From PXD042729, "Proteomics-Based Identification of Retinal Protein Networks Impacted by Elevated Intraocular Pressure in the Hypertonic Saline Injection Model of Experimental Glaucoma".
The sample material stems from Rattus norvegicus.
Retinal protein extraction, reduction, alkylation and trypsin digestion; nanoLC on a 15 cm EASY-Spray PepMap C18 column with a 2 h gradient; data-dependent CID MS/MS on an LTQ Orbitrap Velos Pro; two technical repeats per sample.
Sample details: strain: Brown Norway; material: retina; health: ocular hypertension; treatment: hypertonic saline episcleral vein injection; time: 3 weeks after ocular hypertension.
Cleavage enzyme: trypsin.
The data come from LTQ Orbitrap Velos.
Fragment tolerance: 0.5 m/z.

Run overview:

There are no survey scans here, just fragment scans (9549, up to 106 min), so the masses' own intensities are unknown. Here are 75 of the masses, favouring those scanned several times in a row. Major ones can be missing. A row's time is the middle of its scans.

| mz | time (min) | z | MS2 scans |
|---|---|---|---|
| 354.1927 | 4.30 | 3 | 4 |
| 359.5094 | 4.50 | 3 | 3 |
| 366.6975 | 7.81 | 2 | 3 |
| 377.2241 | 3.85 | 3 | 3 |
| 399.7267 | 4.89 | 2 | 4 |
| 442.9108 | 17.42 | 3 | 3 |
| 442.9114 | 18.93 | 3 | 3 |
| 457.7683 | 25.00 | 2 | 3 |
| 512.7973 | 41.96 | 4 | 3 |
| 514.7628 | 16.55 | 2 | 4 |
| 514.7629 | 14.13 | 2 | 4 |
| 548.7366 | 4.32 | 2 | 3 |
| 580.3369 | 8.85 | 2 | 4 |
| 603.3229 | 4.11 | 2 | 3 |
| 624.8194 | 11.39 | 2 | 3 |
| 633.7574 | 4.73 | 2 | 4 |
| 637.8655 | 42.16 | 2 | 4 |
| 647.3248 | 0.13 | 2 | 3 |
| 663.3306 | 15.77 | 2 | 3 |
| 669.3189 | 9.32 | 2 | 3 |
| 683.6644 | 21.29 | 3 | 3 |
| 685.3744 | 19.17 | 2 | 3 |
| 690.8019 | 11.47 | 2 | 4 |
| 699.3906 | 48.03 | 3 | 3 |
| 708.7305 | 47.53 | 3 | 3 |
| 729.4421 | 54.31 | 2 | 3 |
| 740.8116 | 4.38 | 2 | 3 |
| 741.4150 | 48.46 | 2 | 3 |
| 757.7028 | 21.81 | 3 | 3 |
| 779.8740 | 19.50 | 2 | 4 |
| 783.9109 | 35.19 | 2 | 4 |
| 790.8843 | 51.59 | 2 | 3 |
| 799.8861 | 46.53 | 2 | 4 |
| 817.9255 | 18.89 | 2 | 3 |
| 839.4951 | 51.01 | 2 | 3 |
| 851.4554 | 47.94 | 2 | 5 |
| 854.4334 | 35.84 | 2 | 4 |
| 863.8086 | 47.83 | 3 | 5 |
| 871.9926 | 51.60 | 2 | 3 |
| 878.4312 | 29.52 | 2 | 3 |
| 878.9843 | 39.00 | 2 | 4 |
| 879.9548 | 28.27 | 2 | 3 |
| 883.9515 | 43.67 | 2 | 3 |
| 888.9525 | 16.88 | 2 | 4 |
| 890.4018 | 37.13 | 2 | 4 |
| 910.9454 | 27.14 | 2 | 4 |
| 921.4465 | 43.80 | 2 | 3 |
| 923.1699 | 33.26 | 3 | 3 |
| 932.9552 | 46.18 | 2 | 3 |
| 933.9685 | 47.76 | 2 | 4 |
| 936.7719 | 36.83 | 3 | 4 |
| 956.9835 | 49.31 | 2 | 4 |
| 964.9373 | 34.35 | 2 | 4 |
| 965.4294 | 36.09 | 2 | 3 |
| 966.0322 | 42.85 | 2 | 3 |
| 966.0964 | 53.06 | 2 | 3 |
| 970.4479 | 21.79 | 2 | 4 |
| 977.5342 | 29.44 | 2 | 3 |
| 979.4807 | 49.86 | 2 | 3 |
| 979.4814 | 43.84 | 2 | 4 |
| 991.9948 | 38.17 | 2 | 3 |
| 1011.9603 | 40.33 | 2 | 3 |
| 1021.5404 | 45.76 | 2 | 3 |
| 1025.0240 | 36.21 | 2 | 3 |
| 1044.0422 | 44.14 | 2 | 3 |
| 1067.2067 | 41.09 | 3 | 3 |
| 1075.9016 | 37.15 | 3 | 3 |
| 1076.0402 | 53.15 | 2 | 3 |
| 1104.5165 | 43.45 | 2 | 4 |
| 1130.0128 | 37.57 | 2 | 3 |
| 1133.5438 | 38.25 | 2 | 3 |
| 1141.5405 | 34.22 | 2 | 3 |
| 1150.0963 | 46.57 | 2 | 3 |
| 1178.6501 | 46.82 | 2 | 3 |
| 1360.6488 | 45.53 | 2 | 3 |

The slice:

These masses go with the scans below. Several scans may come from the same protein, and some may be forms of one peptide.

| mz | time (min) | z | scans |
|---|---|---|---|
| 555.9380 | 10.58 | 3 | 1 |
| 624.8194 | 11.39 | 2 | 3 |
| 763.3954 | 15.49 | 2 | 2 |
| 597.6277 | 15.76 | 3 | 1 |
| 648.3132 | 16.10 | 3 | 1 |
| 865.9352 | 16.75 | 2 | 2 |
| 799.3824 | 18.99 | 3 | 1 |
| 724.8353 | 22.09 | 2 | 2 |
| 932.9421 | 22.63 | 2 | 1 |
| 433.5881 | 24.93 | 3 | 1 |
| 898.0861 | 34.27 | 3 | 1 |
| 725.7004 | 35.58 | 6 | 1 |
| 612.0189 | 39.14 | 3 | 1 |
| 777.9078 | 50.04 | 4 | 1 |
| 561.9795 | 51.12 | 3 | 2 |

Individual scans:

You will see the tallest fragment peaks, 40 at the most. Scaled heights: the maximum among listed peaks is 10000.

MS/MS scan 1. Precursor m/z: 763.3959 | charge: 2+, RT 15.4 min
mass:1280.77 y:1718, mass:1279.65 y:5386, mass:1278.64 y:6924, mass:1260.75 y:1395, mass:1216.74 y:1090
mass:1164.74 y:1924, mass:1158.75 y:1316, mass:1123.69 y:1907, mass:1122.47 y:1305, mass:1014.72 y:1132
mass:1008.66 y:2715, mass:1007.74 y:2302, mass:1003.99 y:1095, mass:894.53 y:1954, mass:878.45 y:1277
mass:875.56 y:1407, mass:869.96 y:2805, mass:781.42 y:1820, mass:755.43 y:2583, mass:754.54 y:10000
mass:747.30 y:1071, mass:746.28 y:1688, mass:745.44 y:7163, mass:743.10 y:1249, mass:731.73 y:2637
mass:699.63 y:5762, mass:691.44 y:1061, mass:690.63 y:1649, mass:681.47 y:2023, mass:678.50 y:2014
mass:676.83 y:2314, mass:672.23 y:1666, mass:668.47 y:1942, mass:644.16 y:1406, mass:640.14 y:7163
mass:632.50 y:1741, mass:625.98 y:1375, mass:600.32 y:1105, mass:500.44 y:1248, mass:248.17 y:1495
Assigned peaks: 248.17 y2 or a3, 625.98 y10²⁺, 632.50 b6, 640.14 b11²⁺, 745.44 b7, 746.28 b7 iso1, 754.54 p-H2O²⁺, 781.42 y6, 875.56 b8-NH3, 894.53 y7, 1122.47 y9, 1260.75 b11-H2O, 1278.64 b11, 1279.65 b11 iso1
Suggested sequence: SSTKDLLFRDDTK
Confidence: almost certain, 99%

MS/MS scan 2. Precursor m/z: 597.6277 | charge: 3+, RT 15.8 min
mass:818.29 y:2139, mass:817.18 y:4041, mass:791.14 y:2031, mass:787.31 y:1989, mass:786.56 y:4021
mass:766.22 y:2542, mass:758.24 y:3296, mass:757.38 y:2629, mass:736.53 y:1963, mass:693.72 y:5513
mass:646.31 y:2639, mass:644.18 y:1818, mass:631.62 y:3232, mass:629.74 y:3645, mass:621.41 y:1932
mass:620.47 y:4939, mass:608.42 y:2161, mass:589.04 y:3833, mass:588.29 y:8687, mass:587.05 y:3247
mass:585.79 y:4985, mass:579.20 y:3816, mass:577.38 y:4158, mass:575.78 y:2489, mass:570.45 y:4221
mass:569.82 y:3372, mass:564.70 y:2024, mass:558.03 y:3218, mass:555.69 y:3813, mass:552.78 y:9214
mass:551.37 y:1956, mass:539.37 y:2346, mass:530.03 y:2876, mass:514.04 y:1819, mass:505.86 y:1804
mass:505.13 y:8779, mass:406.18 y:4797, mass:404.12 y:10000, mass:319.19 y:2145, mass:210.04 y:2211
Assigned peaks: 319.19 y3, 406.18 y4, 505.13 y5, 530.03 b10²⁺, 539.37 y10²⁺, 620.47 y6, 621.41 y6 iso1, 644.18 b12²⁺, 693.72 b13²⁺, 817.18 y15²⁺
Suggested sequence: SAC[Carbamidomethyl]KVPAQESLDVSGSR
Confidence: almost certain, 99%

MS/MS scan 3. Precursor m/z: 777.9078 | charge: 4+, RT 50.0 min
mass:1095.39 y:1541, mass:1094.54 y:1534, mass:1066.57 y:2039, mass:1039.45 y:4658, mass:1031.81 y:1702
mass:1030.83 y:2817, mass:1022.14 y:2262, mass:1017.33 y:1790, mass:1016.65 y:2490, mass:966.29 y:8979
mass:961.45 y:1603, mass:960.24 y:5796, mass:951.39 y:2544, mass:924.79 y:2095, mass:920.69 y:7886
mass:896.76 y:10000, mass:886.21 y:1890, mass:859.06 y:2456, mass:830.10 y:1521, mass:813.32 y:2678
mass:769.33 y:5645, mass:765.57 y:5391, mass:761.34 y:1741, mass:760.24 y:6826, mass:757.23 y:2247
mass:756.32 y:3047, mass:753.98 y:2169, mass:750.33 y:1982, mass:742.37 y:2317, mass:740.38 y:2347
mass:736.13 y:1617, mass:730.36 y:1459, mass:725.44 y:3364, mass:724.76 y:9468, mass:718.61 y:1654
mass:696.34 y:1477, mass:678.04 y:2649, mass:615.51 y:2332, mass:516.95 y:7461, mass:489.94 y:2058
Assigned peaks: 489.94 b10²⁺, 516.95 y9²⁺, 830.10 y23³⁺, 859.06 y24³⁺, 896.76 y25³⁺, 924.79 y16²⁺ or b18²⁺, 960.24 y17²⁺, 1016.65 y18²⁺, 1039.45 b20²⁺, 1094.54 y20²⁺ or b21-H2O²⁺
Suggested sequence: VNHALSEGLGVIAC[Carbamidomethyl]IGEKLDEREAGITEK
Confidence: highly likely, 90%

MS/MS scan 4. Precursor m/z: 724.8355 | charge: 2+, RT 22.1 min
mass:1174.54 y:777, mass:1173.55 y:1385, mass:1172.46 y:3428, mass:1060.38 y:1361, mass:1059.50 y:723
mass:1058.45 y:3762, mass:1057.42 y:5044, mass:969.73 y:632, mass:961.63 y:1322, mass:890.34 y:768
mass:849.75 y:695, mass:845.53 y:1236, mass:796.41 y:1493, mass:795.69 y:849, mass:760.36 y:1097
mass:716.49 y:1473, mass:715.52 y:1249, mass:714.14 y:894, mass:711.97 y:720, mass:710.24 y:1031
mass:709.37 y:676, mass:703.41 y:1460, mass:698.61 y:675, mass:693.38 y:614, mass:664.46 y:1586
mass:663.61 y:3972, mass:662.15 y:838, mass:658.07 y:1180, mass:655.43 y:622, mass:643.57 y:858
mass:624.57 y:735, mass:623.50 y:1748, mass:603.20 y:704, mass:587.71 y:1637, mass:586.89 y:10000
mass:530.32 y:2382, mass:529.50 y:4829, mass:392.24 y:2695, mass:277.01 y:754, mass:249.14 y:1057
Assigned peaks: 249.14 a2, 277.01 b2, 392.24 b3, 529.50 y9²⁺, 586.89 y10²⁺, 643.57 y11²⁺, 1057.42 y9, 1058.45 y9 iso1, 1060.38 b9, 1172.46 y10, 1173.55 y10 iso1
Suggested sequence: YLDPNDQDVVDR
Confidence: almost certain, 99%

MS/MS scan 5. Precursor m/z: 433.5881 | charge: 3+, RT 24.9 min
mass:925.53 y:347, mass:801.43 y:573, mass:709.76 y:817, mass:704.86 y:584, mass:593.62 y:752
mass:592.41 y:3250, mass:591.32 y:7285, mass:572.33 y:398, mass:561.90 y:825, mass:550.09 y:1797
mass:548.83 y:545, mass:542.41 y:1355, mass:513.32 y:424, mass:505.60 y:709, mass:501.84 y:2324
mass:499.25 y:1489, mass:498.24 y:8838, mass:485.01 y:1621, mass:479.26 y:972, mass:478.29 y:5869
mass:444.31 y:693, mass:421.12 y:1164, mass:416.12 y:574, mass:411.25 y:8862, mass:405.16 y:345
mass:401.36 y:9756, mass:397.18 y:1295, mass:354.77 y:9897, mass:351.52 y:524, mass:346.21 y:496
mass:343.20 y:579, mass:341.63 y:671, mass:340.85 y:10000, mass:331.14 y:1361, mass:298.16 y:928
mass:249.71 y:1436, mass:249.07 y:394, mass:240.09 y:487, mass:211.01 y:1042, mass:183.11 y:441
Assigned peaks: 249.71 b4²⁺, 298.16 b5²⁺, 331.14 y3, 343.20 b3-H2O, 354.77 b6²⁺, 401.36 y7²⁺, 411.25 b7²⁺, 478.29 y4, 479.26 y4 iso1, 485.01 b8²⁺, 498.24 b4, 499.25 b4 iso1, 513.32 b9²⁺, 591.32 y5, 592.41 y5 iso1, 801.43 y7
Suggested sequence: GRFHPLLFGVR
Confidence: almost certain, 99%

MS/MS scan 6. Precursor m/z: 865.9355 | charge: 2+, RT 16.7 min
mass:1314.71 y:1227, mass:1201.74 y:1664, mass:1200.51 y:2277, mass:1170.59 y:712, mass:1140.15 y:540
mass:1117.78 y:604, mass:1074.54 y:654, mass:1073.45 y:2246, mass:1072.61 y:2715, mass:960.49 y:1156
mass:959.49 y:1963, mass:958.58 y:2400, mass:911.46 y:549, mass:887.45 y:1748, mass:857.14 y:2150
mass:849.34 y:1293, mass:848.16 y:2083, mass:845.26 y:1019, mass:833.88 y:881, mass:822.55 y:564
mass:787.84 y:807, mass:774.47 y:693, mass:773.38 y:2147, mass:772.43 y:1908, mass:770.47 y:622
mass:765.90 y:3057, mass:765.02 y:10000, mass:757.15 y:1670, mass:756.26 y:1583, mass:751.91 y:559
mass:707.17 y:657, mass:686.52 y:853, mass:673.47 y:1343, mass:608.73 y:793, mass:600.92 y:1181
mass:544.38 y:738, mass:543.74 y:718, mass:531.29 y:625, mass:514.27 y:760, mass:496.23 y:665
Assigned peaks: 514.27 b5-NH3, 531.29 b5, 544.38 y4, 600.92 y10²⁺, 673.47 y5, 765.02 y13²⁺, 772.43 y6, 773.38 b7, 774.47 b7 iso1, 822.55 y14²⁺, 857.14 p-H2O²⁺, 887.45 y7, 958.58 y8, 959.49 b9, 960.49 b9 iso1, 1072.61 y9, 1073.45 y9 iso1, 1170.59 b11-NH3, 1200.51 y10
Suggested sequence: SDSQLKNADVELQQR
Confidence: almost certain, 99%

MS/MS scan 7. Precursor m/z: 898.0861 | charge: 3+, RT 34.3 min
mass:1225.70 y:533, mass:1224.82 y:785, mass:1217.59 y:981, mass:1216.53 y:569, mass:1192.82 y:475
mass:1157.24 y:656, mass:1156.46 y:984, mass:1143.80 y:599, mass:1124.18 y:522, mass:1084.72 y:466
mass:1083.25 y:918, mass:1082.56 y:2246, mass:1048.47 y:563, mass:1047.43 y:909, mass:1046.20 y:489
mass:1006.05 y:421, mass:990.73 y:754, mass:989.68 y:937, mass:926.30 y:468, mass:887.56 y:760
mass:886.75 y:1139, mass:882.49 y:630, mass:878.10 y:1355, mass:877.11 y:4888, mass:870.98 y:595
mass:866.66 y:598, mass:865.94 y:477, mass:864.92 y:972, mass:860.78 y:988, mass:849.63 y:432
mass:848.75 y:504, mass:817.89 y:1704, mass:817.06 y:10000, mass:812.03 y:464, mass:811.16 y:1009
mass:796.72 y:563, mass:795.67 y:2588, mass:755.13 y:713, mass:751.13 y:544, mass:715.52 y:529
Assigned peaks: 817.06 y21³⁺, 860.78 y22³⁺, 882.49 y15²⁺, 989.68 y17²⁺, 1047.43 y18²⁺, 1082.56 b19²⁺ or y19²⁺, 1156.46 y20²⁺, 1224.82 y21²⁺
Suggested sequence: LMHM[Oxidation]ADTIEEGTMPKEMSDIIQR
Confidence: about even, 50%
Other contenders: LM[Oxidation]HMADTIEEGTMPKEMSDIIQR - less likely, 35%
The peaks do not settle the modification site.

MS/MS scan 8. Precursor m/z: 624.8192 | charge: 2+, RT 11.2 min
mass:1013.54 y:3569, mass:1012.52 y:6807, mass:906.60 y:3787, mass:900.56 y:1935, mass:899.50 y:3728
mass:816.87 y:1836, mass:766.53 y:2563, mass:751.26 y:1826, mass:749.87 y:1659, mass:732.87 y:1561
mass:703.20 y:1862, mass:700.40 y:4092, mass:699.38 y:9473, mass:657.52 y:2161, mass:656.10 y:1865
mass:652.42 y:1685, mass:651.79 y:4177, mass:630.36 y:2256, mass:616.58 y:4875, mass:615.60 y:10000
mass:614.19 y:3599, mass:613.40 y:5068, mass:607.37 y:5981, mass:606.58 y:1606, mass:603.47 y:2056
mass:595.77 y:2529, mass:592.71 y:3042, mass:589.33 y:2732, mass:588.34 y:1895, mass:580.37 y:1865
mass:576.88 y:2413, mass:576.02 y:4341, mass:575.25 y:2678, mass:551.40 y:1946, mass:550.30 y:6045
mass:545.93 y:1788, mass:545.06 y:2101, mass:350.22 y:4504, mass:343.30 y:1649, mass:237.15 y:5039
Assigned peaks: 237.15 b2, 343.30 y3, 350.22 b3, 550.30 b5, 551.40 b5 iso1, 575.25 y11²⁺, 615.60 p-H2O²⁺, 699.38 y7, 700.40 y7 iso1, 899.50 y9, 900.56 y9 iso1, 1012.52 y10, 1013.54 y10 iso1
Suggested sequence: VHLAEPSGDPAR
Confidence: highly likely, 90%

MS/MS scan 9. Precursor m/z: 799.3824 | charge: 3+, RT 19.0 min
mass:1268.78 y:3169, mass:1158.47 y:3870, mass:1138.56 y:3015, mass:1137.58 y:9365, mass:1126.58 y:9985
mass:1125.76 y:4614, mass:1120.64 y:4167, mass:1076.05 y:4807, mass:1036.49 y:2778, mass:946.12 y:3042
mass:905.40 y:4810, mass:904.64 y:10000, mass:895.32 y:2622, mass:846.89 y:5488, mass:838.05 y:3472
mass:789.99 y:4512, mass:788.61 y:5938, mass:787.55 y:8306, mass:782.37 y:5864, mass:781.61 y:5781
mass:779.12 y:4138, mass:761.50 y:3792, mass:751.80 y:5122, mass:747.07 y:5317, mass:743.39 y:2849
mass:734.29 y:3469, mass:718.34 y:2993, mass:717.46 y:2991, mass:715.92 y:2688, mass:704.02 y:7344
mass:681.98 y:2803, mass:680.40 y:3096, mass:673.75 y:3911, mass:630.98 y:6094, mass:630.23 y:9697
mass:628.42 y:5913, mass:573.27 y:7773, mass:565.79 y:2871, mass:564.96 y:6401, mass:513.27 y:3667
Assigned peaks: 564.96 b9²⁺ or b14³⁺, 628.42 b5, 630.23 b10²⁺, 747.07 y13²⁺, 846.89 b14²⁺, 895.32 b15-H2O²⁺, 904.64 b7 or b15²⁺, 1036.49 y9, 1076.05 b18²⁺, 1120.64 y19²⁺, 1125.76 b19²⁺, 1137.58 y10, 1138.56 y10 iso1, 1268.78 y11
Suggested sequence: RDVKEIYSHMTC[Carbamidomethyl]ATDTQNVK
Confidence: highly likely, 90%

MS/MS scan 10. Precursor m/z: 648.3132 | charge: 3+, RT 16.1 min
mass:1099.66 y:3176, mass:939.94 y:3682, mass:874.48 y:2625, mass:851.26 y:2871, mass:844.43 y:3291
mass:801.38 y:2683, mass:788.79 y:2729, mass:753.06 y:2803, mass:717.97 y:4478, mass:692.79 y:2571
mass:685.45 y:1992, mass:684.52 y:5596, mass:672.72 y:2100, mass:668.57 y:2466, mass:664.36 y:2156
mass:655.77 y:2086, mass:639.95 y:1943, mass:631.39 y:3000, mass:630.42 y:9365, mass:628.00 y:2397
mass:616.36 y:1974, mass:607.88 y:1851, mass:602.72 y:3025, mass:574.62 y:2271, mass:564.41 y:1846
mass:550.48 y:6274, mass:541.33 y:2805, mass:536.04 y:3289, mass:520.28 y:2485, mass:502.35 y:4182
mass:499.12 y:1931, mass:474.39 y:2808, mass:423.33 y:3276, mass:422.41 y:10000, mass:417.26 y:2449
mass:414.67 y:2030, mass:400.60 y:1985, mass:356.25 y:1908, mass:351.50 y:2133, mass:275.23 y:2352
Assigned peaks: 536.04 b9²⁺, 541.33 y11-H2O²⁺, 550.48 y11²⁺, 564.41 b10²⁺, 607.88 b11²⁺, 616.36 y6, 630.42 y12²⁺, 664.36 b12²⁺, 684.52 b6, 685.45 b6 iso1, 844.43 b7, 851.26 y16²⁺, 1099.66 y11
Suggested sequence: NQREGVC[Carbamidomethyl]PEGSIDSAPVK
Confidence: highly likely, 90%

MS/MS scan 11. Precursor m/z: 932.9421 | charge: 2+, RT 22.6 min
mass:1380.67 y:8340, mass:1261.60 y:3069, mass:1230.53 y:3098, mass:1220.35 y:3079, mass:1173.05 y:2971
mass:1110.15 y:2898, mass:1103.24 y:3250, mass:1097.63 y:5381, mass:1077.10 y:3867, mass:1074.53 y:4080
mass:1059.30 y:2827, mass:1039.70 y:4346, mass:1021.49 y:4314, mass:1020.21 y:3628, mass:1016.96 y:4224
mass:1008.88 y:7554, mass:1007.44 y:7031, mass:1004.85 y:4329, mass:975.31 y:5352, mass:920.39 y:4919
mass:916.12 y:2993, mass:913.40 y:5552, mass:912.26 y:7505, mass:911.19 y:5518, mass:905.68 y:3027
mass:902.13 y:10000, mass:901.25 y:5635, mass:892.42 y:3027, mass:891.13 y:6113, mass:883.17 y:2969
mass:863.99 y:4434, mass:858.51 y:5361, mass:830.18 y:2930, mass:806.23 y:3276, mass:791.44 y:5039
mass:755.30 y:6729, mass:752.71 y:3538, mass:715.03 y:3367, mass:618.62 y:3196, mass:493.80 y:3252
Assigned peaks: 791.44 y7, 858.51 b7, 920.39 y8, 1007.44 y9, 1074.53 b9, 1380.67 y12
Suggested sequence: GWLKC[Carbamidomethyl]NVSEGVAQC[Carbamidomethyl]TR
Confidence: almost certain, 99%

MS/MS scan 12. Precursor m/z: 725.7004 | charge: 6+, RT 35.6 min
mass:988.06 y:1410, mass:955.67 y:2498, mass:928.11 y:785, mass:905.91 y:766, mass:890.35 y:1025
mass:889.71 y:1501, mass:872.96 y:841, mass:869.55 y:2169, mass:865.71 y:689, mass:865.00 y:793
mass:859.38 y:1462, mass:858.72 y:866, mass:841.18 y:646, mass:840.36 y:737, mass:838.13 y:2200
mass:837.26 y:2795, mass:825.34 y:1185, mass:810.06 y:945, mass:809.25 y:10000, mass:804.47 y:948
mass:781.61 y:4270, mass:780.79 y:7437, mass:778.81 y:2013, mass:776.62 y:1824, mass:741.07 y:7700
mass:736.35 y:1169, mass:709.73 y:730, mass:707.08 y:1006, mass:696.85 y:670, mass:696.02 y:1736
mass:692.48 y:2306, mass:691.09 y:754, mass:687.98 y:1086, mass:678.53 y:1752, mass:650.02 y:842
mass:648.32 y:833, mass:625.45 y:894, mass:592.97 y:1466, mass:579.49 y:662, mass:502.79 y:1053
Assigned peaks: 502.79 b8²⁺, 696.02 b11²⁺, 859.38 b7-NH3
Suggested sequence: DLKQEDFQLLC[Carbamidomethyl]PDGTKKPVTEFATC[Carbamidomethyl]HLAQAPNHVVVSR
Confidence: about even, 60%

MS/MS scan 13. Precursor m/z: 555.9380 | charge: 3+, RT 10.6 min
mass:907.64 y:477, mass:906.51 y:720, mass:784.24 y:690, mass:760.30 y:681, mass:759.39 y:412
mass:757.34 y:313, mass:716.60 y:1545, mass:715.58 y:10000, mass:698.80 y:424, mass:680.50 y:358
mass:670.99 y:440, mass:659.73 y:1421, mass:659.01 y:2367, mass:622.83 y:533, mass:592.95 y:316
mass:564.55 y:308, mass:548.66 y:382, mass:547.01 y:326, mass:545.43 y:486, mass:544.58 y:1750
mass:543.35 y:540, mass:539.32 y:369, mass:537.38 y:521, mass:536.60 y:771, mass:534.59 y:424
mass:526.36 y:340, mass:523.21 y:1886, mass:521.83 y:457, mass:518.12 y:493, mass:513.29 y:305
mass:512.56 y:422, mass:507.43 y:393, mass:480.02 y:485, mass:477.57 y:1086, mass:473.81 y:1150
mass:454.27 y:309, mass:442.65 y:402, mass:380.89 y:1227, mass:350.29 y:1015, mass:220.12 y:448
Assigned peaks: 350.29 b3, 380.89 y6²⁺, 477.57 y13³⁺, 523.21 y14³⁺, 659.01 y12²⁺, 680.50 b13²⁺, 715.58 y13²⁺, 906.51 b9, 907.64 b9 iso1
Suggested sequence: VHLAEPSGDPAREC[Carbamidomethyl]K
Confidence: almost certain, 99%

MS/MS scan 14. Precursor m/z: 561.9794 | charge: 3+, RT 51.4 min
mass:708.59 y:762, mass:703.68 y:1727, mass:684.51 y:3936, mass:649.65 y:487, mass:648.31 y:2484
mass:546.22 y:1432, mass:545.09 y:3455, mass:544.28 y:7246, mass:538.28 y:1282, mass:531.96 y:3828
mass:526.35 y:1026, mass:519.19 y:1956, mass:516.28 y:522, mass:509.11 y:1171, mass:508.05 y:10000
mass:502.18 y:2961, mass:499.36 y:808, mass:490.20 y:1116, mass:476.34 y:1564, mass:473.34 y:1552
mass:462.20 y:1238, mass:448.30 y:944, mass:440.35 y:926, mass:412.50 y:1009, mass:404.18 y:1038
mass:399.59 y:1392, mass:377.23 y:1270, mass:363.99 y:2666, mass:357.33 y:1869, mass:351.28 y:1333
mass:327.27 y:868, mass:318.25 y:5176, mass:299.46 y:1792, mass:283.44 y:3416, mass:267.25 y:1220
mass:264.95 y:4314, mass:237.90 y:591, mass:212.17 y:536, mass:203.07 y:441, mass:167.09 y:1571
Assigned peaks: no assignments
Suggested sequence: not identified

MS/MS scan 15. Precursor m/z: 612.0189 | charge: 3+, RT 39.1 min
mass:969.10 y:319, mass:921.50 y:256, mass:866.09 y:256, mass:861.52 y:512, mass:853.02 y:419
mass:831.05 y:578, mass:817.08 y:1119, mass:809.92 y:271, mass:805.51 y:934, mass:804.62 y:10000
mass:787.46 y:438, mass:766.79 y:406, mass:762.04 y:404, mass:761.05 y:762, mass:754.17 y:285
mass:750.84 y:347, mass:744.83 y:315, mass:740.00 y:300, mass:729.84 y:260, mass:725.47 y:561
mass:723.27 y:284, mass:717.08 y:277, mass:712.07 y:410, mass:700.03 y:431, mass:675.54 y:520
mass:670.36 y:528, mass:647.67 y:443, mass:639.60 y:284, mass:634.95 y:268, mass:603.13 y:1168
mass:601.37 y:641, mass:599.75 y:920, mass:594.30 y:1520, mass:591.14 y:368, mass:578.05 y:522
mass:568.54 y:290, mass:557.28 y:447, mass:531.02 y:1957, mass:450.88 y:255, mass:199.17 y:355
Assigned peaks: 594.30 y12²⁺
Suggested sequence: RVDLYLALQSAVSASLK
Confidence: less likely, 30%

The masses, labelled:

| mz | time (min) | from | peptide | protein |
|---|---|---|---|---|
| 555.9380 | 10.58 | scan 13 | VHLAEPSGDPAREC[Carbamidomethyl]K | Phpt1 |
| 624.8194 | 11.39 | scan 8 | VHLAEPSGDPAR | Phpt1 |
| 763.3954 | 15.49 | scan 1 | SSTKDLLFRDDTK | Tf |
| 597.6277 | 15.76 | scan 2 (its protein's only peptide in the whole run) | SAC[Carbamidomethyl]KVPAQESLDVSGSR | Cdkn1b (rests on one peptide) |
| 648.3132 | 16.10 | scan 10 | NQREGVC[Carbamidomethyl]PEGSIDSAPVK | Tf |
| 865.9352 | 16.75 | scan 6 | SDSQLKNADVELQQR | Ap2a2 |
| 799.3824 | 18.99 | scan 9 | RDVKEIYSHMTC[Carbamidomethyl]ATDTQNVK | Gnat1 |
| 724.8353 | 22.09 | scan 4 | YLDPNDQDVVDR | Rom1 |
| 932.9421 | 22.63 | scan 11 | GWLKC[Carbamidomethyl]NVSEGVAQC[Carbamidomethyl]TR | Tpi1 |
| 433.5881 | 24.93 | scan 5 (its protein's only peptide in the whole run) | GRFHPLLFGVR | Rtbdn (rests on one peptide) |
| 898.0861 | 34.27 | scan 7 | LMHM[Oxidation]ADTIEEGTMPKEMSDIIQR (site uncertain) | Gnat1 |
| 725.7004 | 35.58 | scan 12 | DLKQEDFQLLC[Carbamidomethyl]PDGTKKPVTEFATC[Carbamidomethyl]HLAQAPNHVVVSR (uncertain) | Tf, if the peptide is right |
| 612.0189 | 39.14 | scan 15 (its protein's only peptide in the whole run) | RVDLYLALQSAVSASLK (only a guess) | Skic3, if the peptide is right (rests on one peptide) |
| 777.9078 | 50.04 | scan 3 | VNHALSEGLGVIAC[Carbamidomethyl]IGEKLDEREAGITEK | Tpi1 |
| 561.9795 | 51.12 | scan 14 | unknown | - |

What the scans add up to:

- Scans 1 and 10: 2 peptides of Serotransferrin (Tf, P12346). These scans cover residues 344-361 and 643-655 of its 698 residues. Scan 12 may belong here too.
- Scans 3 and 11: 2 peptides of Triosephosphate isomerase (Tpi1, P48500). These scans cover residues 114-142 and 191-206 of its 249 residues.
- Scans 7 and 9: 2 peptides of G protein subunit alpha transducin 1 (Gnat1, D3ZSS5). These scans cover residues 103-125 and 310-329 of its 350 residues.
- Scans 8 and 13: 2 peptides of 14 kDa phosphohistidine phosphatase (Phpt1, A6JT83). These scans cover residues 26-40 of its 124 residues.